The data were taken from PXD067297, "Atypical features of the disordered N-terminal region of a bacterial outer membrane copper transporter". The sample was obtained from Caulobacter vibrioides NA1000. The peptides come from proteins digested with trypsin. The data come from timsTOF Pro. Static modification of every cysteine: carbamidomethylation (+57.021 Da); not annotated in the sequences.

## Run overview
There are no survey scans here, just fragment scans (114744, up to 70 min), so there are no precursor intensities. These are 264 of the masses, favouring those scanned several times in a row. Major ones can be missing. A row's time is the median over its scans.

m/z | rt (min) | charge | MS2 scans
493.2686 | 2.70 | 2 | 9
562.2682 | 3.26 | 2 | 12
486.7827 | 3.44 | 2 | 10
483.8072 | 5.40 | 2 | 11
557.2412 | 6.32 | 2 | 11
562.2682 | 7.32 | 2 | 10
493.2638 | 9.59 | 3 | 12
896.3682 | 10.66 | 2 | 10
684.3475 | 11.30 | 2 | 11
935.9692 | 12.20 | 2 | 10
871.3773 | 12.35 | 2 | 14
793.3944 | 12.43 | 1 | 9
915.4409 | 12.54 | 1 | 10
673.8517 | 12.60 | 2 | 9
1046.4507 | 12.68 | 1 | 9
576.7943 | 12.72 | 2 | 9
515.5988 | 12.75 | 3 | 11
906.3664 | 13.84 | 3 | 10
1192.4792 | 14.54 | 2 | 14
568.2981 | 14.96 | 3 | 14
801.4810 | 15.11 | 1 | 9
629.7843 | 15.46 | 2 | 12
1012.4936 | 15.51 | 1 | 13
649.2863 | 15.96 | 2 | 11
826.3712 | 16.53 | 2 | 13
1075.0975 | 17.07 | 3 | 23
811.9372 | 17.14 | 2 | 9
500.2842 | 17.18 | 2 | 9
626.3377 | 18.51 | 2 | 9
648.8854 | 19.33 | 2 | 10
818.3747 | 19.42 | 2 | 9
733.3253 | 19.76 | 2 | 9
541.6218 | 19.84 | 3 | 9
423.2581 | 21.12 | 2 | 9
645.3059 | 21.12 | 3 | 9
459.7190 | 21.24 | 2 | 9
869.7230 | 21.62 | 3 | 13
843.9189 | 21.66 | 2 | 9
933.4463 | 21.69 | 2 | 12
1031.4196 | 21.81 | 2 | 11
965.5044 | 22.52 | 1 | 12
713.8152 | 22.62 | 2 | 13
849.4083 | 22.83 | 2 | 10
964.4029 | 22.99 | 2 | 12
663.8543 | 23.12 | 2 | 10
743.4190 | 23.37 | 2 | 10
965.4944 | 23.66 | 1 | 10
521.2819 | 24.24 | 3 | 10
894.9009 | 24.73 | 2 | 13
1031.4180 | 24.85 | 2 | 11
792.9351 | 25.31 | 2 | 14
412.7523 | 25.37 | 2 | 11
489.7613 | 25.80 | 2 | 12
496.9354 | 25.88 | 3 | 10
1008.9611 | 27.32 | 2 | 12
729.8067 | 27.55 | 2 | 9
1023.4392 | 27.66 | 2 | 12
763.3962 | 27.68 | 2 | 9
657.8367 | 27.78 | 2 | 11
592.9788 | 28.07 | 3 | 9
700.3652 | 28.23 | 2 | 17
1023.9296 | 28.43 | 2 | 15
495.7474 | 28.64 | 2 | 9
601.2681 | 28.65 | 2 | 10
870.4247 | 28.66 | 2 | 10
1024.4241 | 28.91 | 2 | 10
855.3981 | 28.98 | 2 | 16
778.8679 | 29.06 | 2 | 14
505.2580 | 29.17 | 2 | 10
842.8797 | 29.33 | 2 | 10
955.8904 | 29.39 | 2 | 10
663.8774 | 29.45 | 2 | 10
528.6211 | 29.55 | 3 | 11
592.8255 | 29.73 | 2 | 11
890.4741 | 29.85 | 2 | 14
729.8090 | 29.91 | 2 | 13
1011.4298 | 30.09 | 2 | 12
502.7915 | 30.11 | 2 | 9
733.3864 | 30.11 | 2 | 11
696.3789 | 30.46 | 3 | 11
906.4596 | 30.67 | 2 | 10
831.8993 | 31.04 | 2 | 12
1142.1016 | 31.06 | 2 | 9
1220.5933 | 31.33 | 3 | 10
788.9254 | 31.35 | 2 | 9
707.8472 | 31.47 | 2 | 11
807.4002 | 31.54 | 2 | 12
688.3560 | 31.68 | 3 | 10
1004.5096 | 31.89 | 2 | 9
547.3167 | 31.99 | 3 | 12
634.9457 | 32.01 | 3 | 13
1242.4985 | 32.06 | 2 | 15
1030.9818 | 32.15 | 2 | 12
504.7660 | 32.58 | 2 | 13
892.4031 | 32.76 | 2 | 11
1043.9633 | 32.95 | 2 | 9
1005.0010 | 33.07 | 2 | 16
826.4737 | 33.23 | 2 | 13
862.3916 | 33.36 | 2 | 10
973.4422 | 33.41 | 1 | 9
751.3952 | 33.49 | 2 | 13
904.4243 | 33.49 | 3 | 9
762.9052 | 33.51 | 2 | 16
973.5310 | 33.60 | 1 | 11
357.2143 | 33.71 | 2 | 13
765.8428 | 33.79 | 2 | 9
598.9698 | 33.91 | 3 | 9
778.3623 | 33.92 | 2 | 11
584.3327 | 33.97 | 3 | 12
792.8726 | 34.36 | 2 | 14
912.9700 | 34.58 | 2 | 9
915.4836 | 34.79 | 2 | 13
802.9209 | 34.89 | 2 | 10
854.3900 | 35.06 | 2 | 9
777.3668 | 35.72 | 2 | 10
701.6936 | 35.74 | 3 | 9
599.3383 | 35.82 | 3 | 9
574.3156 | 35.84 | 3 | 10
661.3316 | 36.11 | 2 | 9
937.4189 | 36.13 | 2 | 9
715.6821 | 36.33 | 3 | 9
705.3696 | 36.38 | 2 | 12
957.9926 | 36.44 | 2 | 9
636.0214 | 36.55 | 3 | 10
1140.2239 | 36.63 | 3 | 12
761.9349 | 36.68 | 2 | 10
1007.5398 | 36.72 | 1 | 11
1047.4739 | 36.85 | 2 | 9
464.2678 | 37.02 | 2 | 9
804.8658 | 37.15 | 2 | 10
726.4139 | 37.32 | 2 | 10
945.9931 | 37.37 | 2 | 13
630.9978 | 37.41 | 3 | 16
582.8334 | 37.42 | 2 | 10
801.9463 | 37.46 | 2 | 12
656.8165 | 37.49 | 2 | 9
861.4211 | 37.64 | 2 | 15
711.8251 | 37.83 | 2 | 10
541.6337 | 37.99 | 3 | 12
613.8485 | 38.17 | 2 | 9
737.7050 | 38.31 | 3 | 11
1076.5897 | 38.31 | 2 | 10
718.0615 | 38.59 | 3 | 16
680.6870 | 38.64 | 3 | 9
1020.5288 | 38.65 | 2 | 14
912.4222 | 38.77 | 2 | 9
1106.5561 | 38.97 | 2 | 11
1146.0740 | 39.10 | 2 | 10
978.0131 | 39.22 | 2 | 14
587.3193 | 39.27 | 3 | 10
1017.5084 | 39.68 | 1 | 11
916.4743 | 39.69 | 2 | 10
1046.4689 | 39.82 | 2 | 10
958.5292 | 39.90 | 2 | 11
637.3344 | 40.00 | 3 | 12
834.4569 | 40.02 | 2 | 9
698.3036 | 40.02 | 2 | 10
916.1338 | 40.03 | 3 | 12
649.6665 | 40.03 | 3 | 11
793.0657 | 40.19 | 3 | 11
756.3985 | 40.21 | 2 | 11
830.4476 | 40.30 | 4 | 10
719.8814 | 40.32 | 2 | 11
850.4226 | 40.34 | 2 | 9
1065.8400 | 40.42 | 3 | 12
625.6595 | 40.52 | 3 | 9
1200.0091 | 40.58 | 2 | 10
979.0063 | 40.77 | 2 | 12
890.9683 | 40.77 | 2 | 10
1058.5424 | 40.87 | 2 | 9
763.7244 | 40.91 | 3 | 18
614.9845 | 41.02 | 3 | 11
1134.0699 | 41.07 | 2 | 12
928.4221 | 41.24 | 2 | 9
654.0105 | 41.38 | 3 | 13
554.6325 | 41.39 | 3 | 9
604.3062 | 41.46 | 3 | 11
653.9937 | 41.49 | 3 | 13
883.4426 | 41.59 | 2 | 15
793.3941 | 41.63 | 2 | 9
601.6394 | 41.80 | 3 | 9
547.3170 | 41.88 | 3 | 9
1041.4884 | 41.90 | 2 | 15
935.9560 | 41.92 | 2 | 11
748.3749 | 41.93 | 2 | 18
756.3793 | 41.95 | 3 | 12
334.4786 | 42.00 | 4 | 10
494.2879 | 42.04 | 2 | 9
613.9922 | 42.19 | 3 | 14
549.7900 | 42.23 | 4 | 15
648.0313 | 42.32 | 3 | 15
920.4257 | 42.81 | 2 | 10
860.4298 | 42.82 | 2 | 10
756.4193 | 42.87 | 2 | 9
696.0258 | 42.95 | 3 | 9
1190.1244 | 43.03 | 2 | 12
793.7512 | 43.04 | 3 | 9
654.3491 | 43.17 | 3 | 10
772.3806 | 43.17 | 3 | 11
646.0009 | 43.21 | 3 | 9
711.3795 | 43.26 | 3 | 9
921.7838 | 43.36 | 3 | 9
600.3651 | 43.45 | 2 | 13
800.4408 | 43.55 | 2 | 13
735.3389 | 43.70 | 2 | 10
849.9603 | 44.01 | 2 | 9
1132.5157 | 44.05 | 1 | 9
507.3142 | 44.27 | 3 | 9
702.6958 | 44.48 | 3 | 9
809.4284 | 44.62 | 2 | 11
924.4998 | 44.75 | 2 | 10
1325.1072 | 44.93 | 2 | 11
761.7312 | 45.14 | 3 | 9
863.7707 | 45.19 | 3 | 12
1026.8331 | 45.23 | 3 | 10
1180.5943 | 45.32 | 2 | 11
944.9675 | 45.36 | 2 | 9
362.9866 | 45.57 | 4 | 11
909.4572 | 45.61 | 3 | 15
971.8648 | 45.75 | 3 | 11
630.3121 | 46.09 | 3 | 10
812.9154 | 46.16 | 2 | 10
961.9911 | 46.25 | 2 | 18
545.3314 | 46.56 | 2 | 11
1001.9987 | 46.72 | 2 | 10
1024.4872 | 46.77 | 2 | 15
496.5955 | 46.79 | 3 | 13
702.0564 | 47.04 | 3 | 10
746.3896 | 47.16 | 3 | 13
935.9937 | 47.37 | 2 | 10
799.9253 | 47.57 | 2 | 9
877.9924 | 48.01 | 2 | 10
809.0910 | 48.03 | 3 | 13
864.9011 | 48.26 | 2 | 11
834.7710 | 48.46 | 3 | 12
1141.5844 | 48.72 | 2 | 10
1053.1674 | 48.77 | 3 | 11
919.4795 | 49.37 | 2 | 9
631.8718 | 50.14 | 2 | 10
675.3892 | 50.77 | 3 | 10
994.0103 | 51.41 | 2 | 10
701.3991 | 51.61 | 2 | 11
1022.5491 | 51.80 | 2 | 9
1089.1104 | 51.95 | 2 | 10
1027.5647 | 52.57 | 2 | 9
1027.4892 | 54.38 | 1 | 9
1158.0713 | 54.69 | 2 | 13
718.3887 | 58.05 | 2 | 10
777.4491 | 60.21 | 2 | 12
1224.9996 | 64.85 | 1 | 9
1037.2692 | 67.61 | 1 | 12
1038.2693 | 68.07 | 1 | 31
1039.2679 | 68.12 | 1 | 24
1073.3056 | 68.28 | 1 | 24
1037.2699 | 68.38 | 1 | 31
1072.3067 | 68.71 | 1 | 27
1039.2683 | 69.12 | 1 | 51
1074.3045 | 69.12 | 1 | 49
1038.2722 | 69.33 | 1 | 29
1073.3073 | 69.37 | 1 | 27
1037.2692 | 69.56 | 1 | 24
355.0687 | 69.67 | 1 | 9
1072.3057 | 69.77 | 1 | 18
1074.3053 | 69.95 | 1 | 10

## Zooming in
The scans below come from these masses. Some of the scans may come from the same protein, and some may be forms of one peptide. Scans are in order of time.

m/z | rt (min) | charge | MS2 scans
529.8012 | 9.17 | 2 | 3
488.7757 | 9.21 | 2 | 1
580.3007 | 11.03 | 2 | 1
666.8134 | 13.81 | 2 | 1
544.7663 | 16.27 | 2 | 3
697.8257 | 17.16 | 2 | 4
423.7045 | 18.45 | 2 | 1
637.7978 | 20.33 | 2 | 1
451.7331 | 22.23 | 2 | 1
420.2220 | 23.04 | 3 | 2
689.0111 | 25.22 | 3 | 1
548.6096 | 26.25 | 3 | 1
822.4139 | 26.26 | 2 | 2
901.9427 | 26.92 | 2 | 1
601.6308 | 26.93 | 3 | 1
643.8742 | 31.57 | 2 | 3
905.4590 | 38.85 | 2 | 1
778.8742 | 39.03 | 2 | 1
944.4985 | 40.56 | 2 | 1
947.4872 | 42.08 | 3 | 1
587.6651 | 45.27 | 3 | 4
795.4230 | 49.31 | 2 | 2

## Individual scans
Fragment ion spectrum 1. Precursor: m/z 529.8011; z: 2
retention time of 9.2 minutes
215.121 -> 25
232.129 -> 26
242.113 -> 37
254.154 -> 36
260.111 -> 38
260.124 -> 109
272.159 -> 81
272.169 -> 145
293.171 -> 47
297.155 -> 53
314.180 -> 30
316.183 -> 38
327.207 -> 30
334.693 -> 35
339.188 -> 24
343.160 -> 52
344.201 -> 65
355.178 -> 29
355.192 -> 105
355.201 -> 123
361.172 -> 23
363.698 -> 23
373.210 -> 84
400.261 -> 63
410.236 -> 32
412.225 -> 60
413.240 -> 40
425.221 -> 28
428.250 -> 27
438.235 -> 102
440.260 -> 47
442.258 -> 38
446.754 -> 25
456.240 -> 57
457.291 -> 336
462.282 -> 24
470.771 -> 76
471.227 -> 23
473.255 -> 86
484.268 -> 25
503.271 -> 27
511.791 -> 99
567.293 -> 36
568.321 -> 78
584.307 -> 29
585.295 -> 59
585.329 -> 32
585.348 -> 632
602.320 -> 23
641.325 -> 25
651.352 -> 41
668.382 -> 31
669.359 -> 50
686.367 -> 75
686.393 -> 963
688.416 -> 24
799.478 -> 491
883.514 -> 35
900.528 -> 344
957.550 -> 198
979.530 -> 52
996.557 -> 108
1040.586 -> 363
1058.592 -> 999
Fragment annotation: y2 +PR 272.169, y3 +K 400.261, y4 +G 457.291, y5 +Q 585.348, y5++ 293.171, y6 +T 686.393, y7 +L 799.478, y8 +T 900.528, y9 +G 957.550, b3 +TGT 260.124, b4 +L 373.210, b6 +TQ 602.320, y4-NH3 440.260, y5-NH3 568.321, y6-H2O 668.382, y6-NH3 669.359, y6-H2O++ 334.693, y8-NH3 883.514, y8-NH3++ 442.258, y9-NH3++ 470.771, b3-H2O 242.113, b4-H2O 355.201, b5-H2O 456.240, b6-H2O 584.307, b6-NH3 585.295, b7-H2O 641.325, a3 232.129, parent 1058.592, internal GTL 272.159
Shortlist:
1. TGTLTQGKPR (very high)
From: P-type Zn(2+) transporter (CCNA_02811, A0A0H3CA19)

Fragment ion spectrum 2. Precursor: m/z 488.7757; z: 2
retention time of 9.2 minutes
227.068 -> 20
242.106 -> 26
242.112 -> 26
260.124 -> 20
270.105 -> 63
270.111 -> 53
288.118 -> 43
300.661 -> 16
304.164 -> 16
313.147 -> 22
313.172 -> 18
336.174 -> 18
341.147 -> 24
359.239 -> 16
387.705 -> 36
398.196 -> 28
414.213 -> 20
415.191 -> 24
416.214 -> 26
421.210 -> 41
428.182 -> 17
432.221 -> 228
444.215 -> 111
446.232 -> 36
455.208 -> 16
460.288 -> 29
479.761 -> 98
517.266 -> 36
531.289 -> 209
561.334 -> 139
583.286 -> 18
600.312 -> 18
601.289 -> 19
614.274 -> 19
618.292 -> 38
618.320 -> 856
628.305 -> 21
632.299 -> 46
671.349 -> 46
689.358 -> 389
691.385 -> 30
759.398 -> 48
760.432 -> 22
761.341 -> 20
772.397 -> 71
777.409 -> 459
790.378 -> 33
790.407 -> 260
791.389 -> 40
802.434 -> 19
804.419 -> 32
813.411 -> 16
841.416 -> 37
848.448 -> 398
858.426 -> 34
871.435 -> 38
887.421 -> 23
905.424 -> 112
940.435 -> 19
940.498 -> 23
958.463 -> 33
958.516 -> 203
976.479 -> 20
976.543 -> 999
Fragment annotation: y3 +LAR 359.239, y4 +T 460.288, y5 +T 561.334, y7 +SE 777.409, y8 +A 848.448, b4 416.214, b5 +T 517.266, b6 +T 618.320, b8 +LA 802.434, y7-H2O 759.398, b4-H2O 398.196, b6-NH3 601.289, parent-H2O++ 479.761, parent 976.543
Shortlist:
1. KASETTLAR (very high)
From: P-type Zn(2+) transporter (CCNA_02811, A0A0H3CA19)
Probable co-eluting peptide: ADTASVQER/2 at m/z 488.74, with b3 288.118, y2 304.164, y3 432.221, y4 531.289, y6 689.358, y7 790.407

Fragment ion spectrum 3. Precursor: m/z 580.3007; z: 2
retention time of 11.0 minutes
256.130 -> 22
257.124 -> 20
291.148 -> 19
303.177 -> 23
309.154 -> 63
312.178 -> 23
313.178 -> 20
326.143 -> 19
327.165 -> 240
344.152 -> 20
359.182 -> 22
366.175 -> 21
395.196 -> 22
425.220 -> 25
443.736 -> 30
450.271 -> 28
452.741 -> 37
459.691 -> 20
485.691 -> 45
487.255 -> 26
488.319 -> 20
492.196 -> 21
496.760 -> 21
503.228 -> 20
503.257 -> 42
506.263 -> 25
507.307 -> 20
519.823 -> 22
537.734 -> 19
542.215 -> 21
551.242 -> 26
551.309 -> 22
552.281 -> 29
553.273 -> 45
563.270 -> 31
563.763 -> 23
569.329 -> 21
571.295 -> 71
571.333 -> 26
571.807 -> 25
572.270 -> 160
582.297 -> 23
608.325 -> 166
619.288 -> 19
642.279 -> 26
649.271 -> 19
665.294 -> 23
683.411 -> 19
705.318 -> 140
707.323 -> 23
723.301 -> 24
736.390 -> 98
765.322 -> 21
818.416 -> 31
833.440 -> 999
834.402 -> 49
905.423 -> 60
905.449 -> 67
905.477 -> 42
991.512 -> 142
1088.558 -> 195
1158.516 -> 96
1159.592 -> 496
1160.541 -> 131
Fragment annotation: y2 +HR 312.178, y5 +PQA 608.325, y7 +GA 736.390, y8 +P 833.440, y9++ +A 452.741, y10 +S 991.512, y11 +P 1088.558, b3 +APS 256.130, b4 +A 327.165, b7 +PGA 552.281, y10-H2O++ 487.255, b4-H2O 309.154, parent-H2O++ 571.295, parent 1159.592
Shortlist:
1. APSAPGAPQAHR (very high)
From: Tetracycline resistance protein (CCNA_01099, A0A0H3C5J3)

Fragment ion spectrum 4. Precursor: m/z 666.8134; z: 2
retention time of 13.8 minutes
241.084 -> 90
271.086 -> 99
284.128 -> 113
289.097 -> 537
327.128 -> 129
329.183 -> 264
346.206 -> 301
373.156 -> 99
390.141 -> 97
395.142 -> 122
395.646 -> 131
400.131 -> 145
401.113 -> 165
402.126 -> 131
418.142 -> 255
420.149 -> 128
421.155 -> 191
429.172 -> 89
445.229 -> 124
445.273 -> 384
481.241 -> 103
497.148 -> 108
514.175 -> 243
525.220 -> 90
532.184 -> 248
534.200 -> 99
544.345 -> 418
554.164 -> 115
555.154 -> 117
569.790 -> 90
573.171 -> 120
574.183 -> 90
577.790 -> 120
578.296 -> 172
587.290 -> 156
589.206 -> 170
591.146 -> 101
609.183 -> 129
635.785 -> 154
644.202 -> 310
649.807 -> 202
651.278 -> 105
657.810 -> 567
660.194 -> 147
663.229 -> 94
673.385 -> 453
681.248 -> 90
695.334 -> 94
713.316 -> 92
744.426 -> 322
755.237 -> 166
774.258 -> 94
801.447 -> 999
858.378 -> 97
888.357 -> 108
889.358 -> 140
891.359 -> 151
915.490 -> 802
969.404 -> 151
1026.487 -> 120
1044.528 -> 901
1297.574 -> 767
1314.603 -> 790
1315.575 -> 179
Fragment annotation: y3 +QAK 346.206, y4 +V 445.273, y5 +V 544.345, y6 +E 673.385, y7 +A 744.426, y8 +G 801.447, y9 +N 915.490, y10 +E 1044.528, b2 +CQ 289.097, b3 +E 418.142, b4 +N 532.184, b5 +G 589.206, b8 +AEV 888.357, y3-NH3 329.183, y11-H2O++ 577.790, y11-NH3++ 578.296, b2-H2O 271.086, b3-H2O 400.131, b3-NH3 401.113, b4-H2O 514.175, b9-H2O 969.404, a3 390.141, parent-H2O++ 657.810, internal QENG 429.172
Shortlist:
1. CQENGAEVVQAK (very high)
From: Polyisoprenylphosphate hexose-1-phosphotransferase pssZ (pssZ, A0A0H3CAQ7)

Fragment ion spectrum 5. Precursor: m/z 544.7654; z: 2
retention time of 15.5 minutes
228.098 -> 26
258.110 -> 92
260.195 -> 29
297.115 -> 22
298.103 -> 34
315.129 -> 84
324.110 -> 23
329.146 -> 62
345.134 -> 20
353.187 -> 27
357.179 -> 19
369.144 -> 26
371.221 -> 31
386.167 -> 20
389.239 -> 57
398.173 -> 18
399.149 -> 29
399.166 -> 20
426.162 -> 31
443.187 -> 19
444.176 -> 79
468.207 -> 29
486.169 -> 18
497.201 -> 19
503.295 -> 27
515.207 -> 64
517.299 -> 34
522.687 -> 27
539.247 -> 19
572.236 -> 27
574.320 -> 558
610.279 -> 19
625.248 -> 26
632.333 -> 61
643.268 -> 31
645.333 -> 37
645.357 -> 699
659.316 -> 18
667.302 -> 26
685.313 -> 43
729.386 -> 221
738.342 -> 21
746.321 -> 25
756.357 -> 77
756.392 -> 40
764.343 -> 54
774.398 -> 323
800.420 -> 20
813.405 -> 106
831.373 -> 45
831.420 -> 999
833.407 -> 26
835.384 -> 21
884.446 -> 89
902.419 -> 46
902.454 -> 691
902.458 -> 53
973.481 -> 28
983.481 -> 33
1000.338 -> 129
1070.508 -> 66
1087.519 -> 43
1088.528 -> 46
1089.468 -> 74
Fragment annotation: y2 +LK 260.195, y3 +E 389.239, y4 +Q 517.299, y5 +G 574.320, y6 +A 645.357, y7 +E 774.398, y8 +G 831.420, y9 +A 902.458, y10 +A 973.481, b3 +DAA 258.110, b4 +G 315.129, b5 +E 444.176, b6 +A 515.207, b7 +G 572.236, y7-H2O 756.392, y8-H2O 813.405, y9-H2O 884.446, b4-H2O 297.115, b5-H2O 426.162, b6-H2O 497.201, parent 1088.528, internal AAGE 329.146, internal EAGQ 386.167
Shortlist:
1. DAAGEAGQELK (very high)
From: Conserved cell surface protein (CCNA_00282, A0A0H3C471)

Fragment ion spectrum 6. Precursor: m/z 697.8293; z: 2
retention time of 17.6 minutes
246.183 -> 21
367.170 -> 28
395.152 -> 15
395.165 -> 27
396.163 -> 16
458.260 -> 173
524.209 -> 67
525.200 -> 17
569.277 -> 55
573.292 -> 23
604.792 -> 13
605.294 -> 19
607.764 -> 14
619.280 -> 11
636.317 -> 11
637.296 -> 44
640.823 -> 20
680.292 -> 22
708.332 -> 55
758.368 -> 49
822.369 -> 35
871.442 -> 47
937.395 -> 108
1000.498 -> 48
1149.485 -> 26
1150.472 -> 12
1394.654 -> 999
Fragment annotation: y2 +VK 246.183, y4 +PD 458.260, y5 +D 573.292, y7 +AN 758.368, y8 +I 871.442, y9 +E 1000.498, y10++ +H 569.277, y11++ +A 604.792, b4 395.165, b5 +E 524.209, b6 +I 637.296, b7 +A 708.332, b8 +N 822.369, b9 +D 937.395, b11 +PD 1149.485, b6-H2O 619.280, a4 367.170, parent 1394.654, y11++ isotope 605.294
Shortlist:
1. DAAHEIANDPDVK (very high)
From: Conserved cell surface protein (CCNA_00282, A0A0H3C471)

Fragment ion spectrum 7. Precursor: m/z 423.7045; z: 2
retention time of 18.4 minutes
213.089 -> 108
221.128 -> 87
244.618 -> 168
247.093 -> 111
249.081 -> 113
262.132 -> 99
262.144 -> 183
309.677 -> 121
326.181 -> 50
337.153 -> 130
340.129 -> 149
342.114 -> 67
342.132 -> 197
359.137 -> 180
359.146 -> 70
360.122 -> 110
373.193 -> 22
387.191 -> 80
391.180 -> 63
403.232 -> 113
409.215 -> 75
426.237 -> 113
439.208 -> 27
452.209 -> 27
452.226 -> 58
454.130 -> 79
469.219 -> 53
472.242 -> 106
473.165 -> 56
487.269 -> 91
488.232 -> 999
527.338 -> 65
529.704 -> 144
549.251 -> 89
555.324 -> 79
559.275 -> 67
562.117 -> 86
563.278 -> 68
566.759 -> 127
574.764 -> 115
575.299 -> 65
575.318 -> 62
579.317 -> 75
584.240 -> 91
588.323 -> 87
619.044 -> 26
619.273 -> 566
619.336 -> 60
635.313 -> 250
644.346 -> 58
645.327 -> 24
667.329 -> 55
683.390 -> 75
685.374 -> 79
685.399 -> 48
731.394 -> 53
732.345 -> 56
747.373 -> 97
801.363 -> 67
Fragment annotation: y3 +EDK 391.180, y4 +P 488.232, y4++ 244.618, y5 +M 619.273, internal MPED 473.165
Shortlist:
1. GGLMPEDK (very high)
From: P-type Zn(2+) transporter (CCNA_02811, A0A0H3CA19)

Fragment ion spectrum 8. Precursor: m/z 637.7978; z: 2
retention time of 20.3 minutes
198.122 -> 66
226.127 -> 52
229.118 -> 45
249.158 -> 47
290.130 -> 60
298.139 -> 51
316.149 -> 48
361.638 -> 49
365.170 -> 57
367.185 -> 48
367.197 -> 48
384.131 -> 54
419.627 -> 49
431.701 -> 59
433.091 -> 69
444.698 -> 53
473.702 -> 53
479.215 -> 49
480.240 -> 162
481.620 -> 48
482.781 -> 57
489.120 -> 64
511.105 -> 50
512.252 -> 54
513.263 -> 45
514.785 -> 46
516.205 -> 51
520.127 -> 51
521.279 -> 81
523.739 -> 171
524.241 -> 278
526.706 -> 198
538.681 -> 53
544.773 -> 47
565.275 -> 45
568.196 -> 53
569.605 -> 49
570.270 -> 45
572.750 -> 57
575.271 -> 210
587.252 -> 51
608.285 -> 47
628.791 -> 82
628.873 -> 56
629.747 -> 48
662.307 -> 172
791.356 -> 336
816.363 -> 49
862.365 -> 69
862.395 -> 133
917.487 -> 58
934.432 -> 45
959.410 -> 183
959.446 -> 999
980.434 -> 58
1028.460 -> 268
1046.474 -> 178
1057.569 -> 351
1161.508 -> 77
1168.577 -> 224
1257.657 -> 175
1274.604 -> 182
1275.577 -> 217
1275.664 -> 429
Fragment annotation: y5 575.271, y6 +S 662.307, y7 +E 791.356, y8 +A 862.395, y8++ 431.701, y9 +P 959.446, y10 +S 1046.474, y10++ 523.739, y11 +D 1161.508, b2 +LD 229.118, b3 +S 316.149, y10-H2O 1028.460, y11-NH3++ 572.750, b3-H2O 298.139, parent-H2O++ 628.791
Shortlist:
1. LDSPAESDGLDR (very high)
From: Metallo-beta-lactamase protein (CCNA_00854, A0A0H3C7Z2)

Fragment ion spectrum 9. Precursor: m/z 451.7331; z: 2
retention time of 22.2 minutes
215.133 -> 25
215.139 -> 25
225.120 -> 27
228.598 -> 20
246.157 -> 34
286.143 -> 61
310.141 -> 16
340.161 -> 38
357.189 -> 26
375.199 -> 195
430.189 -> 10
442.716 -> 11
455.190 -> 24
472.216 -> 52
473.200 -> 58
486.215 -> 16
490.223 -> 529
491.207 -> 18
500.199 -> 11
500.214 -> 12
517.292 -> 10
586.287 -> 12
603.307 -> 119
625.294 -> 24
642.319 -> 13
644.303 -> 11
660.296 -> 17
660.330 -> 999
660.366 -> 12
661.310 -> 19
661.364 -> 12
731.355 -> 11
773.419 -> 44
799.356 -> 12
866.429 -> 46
Fragment annotation: y2 +AR 246.157, y3 +E 375.199, y4 +D 490.223, y5 +L 603.307, y6 +G 660.330, y7 +L 773.419, y3-H2O 357.189, y4-H2O 472.216, y4-NH3 473.200, y5-NH3 586.287, y6-H2O 642.319, b2-H2O 225.120, a2 215.139
Shortlist:
1. ELGLDEAR (very high)
From: P-type Zn(2+) transporter (CCNA_02811, A0A0H3CA19)

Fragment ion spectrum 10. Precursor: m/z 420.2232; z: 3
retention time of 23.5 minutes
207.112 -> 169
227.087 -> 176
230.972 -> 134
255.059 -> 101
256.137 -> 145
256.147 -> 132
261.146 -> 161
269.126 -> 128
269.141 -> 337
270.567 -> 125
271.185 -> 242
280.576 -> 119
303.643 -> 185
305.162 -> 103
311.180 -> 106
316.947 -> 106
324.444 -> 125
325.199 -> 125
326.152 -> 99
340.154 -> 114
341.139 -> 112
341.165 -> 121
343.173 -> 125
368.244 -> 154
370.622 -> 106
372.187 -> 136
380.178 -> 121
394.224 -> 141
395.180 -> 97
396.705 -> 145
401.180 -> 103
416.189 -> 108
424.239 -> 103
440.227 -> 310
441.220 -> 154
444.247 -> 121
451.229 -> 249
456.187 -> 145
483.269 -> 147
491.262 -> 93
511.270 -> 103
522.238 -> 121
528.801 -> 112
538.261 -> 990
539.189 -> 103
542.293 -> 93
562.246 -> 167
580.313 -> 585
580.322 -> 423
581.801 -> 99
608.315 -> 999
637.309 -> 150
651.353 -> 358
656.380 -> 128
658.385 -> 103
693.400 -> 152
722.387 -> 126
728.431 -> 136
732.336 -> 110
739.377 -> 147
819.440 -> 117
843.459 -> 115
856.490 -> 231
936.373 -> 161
Fragment annotation: y3 +FER 451.229, y4 +S 538.261, y5 +L 651.353, y6 +A 722.387, y7 +P 819.440, b3 +PAR 325.199, b4 +D 440.227, b5++ +P 269.141, b6 +A 608.315, a6 580.322, internal ARD 343.173
Shortlist:
1. PARDPALSFER (very high)
From: P-type Zn(2+) transporter (CCNA_02811, A0A0H3CA19)

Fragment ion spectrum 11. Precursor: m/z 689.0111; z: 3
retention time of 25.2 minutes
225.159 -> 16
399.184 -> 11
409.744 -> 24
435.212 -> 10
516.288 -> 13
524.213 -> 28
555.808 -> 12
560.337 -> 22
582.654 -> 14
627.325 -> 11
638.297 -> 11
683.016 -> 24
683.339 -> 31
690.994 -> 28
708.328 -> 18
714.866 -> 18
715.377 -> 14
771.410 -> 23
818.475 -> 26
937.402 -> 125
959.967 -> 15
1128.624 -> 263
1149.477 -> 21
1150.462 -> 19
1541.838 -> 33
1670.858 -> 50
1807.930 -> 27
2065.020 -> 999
Relative to scan 6, this peptide measures about 670.37 Da heavier. Recurring here: scan 6's b5, b7, b9 and b11. Moved by the same mass: scan 6's y4 to 1128.624 (y11 here), y8 to 1541.838 (y15 here), y9 to 1670.858 (y16 here).
Fragment annotation: y6 560.337, y10++ 516.288, y11 +P 1128.624, y14++ +AND 714.866, y15 +I 1541.838, y15++ 771.410, y16 +E 1670.858, y17 +H 1807.930, b5 524.213, b7 +IA 708.328, b9 +ND 937.402, b11 +PD 1149.477, b19++ 959.967, y11-H2O++ 555.808, parent-H2O+++ 683.016, parent-NH3+++ 683.339, parent 2065.020
Shortlist:
1. DAAHEIANDPDVKEAGTAIK (very high)
From: Conserved cell surface protein (CCNA_00282, A0A0H3C471)

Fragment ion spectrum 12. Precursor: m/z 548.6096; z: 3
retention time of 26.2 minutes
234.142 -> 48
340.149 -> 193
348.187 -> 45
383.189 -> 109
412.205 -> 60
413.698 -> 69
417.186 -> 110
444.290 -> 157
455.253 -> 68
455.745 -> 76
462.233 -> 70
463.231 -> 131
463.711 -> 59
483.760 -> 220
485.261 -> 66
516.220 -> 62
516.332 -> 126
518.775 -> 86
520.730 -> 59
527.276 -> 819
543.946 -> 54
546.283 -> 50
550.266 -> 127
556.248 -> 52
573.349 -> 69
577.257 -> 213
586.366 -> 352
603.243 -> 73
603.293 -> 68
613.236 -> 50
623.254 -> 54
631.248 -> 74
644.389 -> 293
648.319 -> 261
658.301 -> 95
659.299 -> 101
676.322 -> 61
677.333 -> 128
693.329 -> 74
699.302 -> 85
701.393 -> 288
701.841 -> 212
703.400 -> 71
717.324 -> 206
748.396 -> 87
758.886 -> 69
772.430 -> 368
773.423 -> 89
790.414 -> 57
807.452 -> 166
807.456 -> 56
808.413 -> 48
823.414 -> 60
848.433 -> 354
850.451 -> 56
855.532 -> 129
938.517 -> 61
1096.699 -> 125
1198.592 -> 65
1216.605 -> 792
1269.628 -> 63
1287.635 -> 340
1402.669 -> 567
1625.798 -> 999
Fragment annotation: y4 444.290, y6 +AA 586.366, y7 +D 701.393, y8 +A 772.430, y9++ +H 455.253, y10++ +G 483.760, y11++ +S 527.276, y12 +Y 1216.605, y13 +A 1287.635, y14 +D 1402.669, y14++ 701.841, y12-H2O 1198.592, y13-H2O 1269.628, y14-NH3++ 693.329, b3-NH3 340.149, b7-H2O 717.324, b10-H2O++ 520.730, b11-H2O++ 556.248
Shortlist:
1. QLDAYSGHADAAGLVR (very high)
From: Metallo-beta-lactamase protein (CCNA_00854, A0A0H3C7Z2)

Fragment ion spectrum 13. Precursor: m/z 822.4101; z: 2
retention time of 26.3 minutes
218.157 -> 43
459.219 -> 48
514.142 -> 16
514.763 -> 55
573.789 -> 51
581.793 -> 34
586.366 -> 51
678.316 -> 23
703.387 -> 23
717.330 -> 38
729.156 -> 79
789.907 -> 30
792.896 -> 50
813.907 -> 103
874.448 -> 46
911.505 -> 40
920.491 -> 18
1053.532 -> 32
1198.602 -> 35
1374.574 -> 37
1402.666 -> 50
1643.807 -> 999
Fragment annotation: y6 586.366, y11 1053.532, y14 +DAY 1402.666, b6 678.316, y12-H2O 1198.602, b7-H2O 717.330, parent-NH3++ 813.907, parent 1643.807
Shortlist:
1. QLDAYSGHADAAGLVR (high)
From: Metallo-beta-lactamase protein (CCNA_00854, A0A0H3C7Z2)

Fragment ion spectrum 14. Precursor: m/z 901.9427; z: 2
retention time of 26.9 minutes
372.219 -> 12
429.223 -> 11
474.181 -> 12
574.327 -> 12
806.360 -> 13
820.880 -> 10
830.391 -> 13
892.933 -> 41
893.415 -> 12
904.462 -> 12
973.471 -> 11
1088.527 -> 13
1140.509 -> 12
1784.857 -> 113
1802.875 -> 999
Fragment annotation: y5 574.327, y11 1088.527, b5 474.181, b8 +LKD 830.391, y3-NH3 372.219, b12-H2O 1140.509, parent-H2O++ 892.933, parent-NH3++ 893.415, parent 1802.875
Shortlist:
1. ETGADLKDAAGEAGQELK (low)
From: Conserved cell surface protein (CCNA_00282, A0A0H3C471), if the peptide is right

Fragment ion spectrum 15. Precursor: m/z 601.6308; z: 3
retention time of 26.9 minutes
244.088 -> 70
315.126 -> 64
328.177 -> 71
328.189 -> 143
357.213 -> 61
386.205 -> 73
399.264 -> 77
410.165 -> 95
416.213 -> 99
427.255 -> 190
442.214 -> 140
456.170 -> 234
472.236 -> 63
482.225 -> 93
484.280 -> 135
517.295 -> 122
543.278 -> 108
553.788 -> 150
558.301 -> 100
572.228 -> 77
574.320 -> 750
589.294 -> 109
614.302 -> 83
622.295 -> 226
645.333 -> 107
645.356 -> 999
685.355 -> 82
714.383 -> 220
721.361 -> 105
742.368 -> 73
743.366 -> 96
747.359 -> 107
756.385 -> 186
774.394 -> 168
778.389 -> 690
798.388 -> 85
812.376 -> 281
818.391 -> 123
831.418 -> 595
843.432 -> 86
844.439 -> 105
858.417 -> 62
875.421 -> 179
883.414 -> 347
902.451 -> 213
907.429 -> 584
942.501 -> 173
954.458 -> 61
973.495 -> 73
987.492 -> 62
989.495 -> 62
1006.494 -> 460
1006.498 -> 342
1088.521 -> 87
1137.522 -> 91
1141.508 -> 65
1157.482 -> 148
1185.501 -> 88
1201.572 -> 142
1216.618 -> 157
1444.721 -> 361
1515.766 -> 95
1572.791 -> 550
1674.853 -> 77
Relative to scan 5, this peptide measures about 714.35 Da heavier. Shared peaks include scan 5's y4, y5, y6, y7, y8, y9 and y10.
Fragment annotation: y4 517.295, y5 +G 574.320, y6 +A 645.356, y7 +E 774.394, y8 +G 831.418, y8++ 416.213, y9 +A 902.451, y10 +A 973.495, y11 +D 1088.521, y12 +K 1216.618, y14 +DL 1444.721, y15 +A 1515.766, y16 +G 1572.791, y7-H2O 756.385, y16-NH3++ 778.389, b5-H2O 456.170, b8-H2O 812.376, b9-H2O 883.414, b9-H2O++ 442.214, b10-H2O 954.458, b12-NH3 1141.508, internal DLK 357.213, internal KDAA 386.205
Shortlist:
1. ETGADLKDAAGEAGQELK (very high)
From: Conserved cell surface protein (CCNA_00282, A0A0H3C471)

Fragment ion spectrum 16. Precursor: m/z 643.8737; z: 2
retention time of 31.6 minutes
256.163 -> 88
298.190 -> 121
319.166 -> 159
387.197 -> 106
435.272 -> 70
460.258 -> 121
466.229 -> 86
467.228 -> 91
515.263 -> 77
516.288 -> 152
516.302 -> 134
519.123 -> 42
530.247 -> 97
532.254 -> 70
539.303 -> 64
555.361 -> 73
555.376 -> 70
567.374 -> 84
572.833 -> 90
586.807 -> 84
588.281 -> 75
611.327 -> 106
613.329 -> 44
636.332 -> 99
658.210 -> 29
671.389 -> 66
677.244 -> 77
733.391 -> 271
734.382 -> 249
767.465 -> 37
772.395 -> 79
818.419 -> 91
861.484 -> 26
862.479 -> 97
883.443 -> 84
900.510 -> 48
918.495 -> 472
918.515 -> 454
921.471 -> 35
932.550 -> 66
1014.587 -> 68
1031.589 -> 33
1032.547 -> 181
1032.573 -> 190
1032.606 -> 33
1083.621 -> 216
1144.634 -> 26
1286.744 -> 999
Fragment annotation: y3 +DGK 319.166, y4 +F 466.229, y6 +GL 636.332, y7 +P 733.391, y8 +K 861.484, y9 +G 918.495, y10 +I 1031.589, y10++ 516.302, y11++ +I 572.833, b3 +AAI 256.163, b11 1083.621, y9-H2O 900.510, parent 1286.744
Shortlist:
1. AAIIGKPGLFDGK (very high)
From: P-type Zn(2+) transporter (CCNA_02811, A0A0H3CA19)

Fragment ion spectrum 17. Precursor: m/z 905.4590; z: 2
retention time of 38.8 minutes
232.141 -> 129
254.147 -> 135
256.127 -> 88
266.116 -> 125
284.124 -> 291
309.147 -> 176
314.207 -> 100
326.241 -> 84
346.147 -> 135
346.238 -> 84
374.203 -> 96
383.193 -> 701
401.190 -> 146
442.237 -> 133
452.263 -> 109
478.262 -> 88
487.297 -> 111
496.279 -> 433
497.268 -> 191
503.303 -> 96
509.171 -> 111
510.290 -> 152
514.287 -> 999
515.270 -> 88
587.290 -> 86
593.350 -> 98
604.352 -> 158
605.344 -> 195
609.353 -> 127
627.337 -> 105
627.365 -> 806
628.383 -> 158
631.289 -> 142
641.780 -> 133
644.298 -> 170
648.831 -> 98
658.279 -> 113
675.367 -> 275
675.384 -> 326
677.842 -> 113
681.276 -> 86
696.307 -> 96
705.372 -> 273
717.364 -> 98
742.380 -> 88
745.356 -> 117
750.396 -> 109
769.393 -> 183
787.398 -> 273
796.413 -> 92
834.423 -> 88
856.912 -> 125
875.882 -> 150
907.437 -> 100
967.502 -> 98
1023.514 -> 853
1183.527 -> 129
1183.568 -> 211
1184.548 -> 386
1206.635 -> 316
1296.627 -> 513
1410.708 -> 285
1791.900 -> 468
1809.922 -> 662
Fragment annotation: y2 +GR 232.141, y5 +GTL 503.303, y6 +T 604.352, y7 +A 675.384, y10 +GYQ 1023.514, y11 +C 1183.568, y12 +L 1296.627, y12++ 648.831, y13++ +L 705.372, b5 514.287, b6 +L 627.365, b7 +C 787.398, y15-H2O++ 796.413, b3-H2O 284.124, b4-H2O 383.193, b5-H2O 496.279, b6-H2O 609.353, b7-H2O 769.393, parent 1809.922, internal TVL 314.207
Shortlist:
1. EATVLLCGYQATGTLGR (very high)
From: Metallo-beta-lactamase protein (CCNA_00854, A0A0H3C7Z2)

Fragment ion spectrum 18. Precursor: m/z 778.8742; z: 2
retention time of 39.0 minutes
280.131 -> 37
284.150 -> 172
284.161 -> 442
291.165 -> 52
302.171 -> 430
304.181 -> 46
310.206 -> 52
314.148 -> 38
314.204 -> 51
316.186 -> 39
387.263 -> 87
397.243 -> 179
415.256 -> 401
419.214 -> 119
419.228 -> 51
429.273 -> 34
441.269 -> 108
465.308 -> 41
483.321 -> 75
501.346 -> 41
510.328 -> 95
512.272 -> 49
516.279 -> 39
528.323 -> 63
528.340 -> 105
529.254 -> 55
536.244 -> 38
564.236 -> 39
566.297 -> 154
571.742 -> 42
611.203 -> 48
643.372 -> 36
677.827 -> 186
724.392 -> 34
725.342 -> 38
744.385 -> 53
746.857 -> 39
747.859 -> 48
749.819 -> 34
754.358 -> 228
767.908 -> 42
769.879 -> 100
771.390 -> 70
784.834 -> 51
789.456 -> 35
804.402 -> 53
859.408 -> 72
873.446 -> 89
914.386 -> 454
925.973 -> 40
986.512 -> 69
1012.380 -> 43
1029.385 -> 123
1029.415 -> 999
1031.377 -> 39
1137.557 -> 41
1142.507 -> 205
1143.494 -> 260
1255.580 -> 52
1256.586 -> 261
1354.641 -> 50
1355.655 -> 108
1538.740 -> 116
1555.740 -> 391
Fragment annotation: y3 +GSK 291.165, y4 +Q 419.228, y5 +F 566.297, y7 +GM 754.358, y8 +C 914.386, y9 +D 1029.415, y10 +I 1142.507, y10++ 571.742, y11 +L 1255.580, y12 +V 1354.641, y12++ 677.827, b3 +TTV 302.171, b4 +L 415.256, b5 +I 528.340, b6 +D 643.372, y9-NH3 1012.380, b3-H2O 284.161, b4-H2O 397.243, b5-H2O 510.328, a4 387.263, parent-H2O++ 769.879, internal VLID 441.269
Shortlist:
1. TTVLIDCGMFQGSK (very high)
From: Metallo-beta-lactamase protein (CCNA_00854, A0A0H3C7Z2)

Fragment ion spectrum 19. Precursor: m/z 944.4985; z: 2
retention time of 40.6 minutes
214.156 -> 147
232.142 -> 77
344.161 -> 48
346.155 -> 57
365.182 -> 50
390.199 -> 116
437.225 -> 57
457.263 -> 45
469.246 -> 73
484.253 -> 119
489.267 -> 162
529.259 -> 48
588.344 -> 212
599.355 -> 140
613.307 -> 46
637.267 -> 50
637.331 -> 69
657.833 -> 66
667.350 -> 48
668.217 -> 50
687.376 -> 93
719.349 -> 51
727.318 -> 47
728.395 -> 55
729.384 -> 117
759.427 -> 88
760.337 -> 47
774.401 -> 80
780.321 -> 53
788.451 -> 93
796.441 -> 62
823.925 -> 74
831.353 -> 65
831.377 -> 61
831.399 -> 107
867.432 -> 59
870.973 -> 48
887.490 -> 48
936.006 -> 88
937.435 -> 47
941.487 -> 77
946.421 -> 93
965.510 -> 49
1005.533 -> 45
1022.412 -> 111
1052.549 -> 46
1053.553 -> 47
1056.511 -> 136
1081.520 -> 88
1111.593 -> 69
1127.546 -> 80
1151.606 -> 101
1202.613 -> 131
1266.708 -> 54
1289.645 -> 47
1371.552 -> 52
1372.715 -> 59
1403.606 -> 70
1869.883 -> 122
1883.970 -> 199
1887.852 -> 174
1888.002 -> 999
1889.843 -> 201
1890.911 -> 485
Fragment annotation: y2 +GR 232.142, y6 588.344, y8 +TV 788.451, y12 1202.613, y13 +S 1289.645, y16++ +IML 823.925, b5 599.355, b4-NH3 469.246, a2 214.156, parent-NH3++ 936.006
Shortlist:
1. QIIMLSGDNQTVVSAVGR (high)
From: P-type Zn(2+) transporter (CCNA_02811, A0A0H3CA19)

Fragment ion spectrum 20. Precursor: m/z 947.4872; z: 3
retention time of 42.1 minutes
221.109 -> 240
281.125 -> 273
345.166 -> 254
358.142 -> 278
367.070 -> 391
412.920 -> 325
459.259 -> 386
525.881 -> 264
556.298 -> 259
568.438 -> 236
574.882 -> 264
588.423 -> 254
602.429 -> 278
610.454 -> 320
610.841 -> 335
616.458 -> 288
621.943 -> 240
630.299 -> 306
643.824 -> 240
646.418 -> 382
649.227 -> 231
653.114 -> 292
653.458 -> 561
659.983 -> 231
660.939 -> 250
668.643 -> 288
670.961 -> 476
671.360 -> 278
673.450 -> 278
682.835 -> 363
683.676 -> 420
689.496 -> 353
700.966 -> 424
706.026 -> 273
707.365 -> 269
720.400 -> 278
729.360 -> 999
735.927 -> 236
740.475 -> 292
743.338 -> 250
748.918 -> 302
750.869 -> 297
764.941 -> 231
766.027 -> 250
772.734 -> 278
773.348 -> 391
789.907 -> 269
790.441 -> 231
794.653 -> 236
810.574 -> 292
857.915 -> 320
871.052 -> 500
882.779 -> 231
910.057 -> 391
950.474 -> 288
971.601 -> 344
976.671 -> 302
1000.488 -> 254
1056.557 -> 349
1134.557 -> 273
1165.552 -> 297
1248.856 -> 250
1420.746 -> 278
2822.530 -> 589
Fragment annotation: y17++ 857.915, y19++ +GQ 950.474, y21++ +IV 1056.557, b3 +IAC 345.166, b6 +DGL 630.299, b7 +V 729.360
Shortlist:
1. IACDGLVIVGQSSVDQAPVTGESVPVDK (low)
From: P-type Zn(2+) transporter (CCNA_02811, A0A0H3CA19), if the peptide is right

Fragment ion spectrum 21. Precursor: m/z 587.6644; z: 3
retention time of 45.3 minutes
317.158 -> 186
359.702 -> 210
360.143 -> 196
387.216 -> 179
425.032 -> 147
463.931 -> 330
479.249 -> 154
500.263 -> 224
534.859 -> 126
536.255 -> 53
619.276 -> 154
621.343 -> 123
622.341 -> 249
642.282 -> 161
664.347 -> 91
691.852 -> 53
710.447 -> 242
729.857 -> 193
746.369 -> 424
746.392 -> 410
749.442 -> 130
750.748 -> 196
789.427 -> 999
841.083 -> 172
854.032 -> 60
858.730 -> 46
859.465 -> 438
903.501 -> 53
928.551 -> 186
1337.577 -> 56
Fragment annotation: y5 621.343, y7 +PA 789.427, b7 536.255, b8++ +P 317.158, b9 +L 746.392, b10 +L 859.465
Shortlist:
1. AAHAAGGPLLIPAFAVER (high)
From: Metallo-beta-lactamase protein (CCNA_00854, A0A0H3C7Z2)

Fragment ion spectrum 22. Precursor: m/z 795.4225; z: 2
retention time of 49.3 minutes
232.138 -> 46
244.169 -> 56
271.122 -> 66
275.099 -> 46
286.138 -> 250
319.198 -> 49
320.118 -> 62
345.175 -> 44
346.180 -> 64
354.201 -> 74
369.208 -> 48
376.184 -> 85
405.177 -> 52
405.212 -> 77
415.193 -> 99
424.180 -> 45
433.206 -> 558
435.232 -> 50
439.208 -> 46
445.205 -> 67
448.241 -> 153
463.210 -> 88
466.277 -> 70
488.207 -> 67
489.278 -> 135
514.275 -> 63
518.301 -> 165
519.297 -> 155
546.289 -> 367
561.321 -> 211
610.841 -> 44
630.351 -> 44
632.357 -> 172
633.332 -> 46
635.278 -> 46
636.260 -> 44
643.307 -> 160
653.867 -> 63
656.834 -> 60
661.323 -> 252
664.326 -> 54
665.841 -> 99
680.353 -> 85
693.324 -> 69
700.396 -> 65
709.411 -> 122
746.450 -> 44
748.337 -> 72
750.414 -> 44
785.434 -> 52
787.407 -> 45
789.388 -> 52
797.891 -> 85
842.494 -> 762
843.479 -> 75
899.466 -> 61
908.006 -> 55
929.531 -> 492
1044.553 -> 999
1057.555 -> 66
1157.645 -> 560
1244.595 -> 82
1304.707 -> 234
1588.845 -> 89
Fragment annotation: y3 +ATK 319.198, y4 +E 448.241, y5 +I 561.321, y6 +A 632.357, y8 +PL 842.494, y9 +S 929.531, y10 +D 1044.553, y11 +L 1157.645, y12 +F 1304.707, b3 +GDI 286.138, b4 +F 433.206, b5 +L 546.289, b6 +D 661.323, b7 +S 748.337, y10-NH3++ 514.275, y13-H2O++ 700.396, b4-H2O 415.193, b6-H2O 643.307, a4 405.212, internal DIF 376.184
Shortlist:
1. GDIFLDSPLAIEATK (very high)
From: Metallo-beta-lactamase protein (CCNA_00854, A0A0H3C7Z2)

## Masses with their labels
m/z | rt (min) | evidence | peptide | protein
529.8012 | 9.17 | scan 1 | TGTLTQGKPR | P-type Zn(2+) transporter (A0A0H3CA19)
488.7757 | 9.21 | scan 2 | KASETTLAR | P-type Zn(2+) transporter (A0A0H3CA19)
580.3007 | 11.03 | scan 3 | APSAPGAPQAHR | Tetracycline resistance protein (A0A0H3C5J3)
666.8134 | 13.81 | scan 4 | CQENGAEVVQAK | pssZ
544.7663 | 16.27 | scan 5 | DAAGEAGQELK | Conserved cell surface protein (A0A0H3C471)
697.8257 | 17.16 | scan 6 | DAAHEIANDPDVK | Conserved cell surface protein (A0A0H3C471)
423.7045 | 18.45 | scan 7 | GGLMPEDK | P-type Zn(2+) transporter (A0A0H3CA19)
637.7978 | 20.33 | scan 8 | LDSPAESDGLDR | Metallo-beta-lactamase protein (A0A0H3C7Z2)
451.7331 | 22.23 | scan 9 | ELGLDEAR | P-type Zn(2+) transporter (A0A0H3CA19)
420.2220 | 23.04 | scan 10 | PARDPALSFER | P-type Zn(2+) transporter (A0A0H3CA19)
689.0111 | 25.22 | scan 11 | DAAHEIANDPDVKEAGTAIK | Conserved cell surface protein (A0A0H3C471)
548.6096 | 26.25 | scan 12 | QLDAYSGHADAAGLVR | Metallo-beta-lactamase protein (A0A0H3C7Z2)
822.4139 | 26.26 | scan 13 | QLDAYSGHADAAGLVR | Metallo-beta-lactamase protein (A0A0H3C7Z2)
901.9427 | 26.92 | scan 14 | ETGADLKDAAGEAGQELK (uncertain) | Conserved cell surface protein (A0A0H3C471), if the peptide is right
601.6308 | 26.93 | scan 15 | ETGADLKDAAGEAGQELK | Conserved cell surface protein (A0A0H3C471)
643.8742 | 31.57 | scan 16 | AAIIGKPGLFDGK | P-type Zn(2+) transporter (A0A0H3CA19)
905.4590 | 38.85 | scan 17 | EATVLLCGYQATGTLGR | Metallo-beta-lactamase protein (A0A0H3C7Z2)
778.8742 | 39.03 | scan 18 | TTVLIDCGMFQGSK | Metallo-beta-lactamase protein (A0A0H3C7Z2)
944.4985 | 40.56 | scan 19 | QIIMLSGDNQTVVSAVGR | P-type Zn(2+) transporter (A0A0H3CA19)
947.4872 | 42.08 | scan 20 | IACDGLVIVGQSSVDQAPVTGESVPVDK (uncertain) | P-type Zn(2+) transporter (A0A0H3CA19), if the peptide is right
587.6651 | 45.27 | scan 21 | AAHAAGGPLLIPAFAVER | Metallo-beta-lactamase protein (A0A0H3C7Z2)
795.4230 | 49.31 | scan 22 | GDIFLDSPLAIEATK | Metallo-beta-lactamase protein (A0A0H3C7Z2)

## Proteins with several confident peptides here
- Scans 1, 2, 7, 9, 10, 16 and 19: 7 peptides of P-type Zn(2+) transporter (CCNA_02811, A0A0H3CA19). These scans cover residues 215-225, 250-258, 367-376, 445-457 and 517-550 of its 677 residues. Scan 20 may belong here too.
- Scans 5, 6, 11 and 15: 4 peptides of Conserved cell surface protein (CCNA_00282, A0A0H3C471). These scans cover residues 43-62 and 67-84 of its 110 residues. Scan 14 may belong here too.
- Scans 8, 12, 13, 17, 18, 21 and 22: 6 peptides of Metallo-beta-lactamase protein (CCNA_00854, A0A0H3C7Z2). These scans cover residues 26-39, 239-256, 276-290, 318-329, 360-376 and 400-415 of its 530 residues.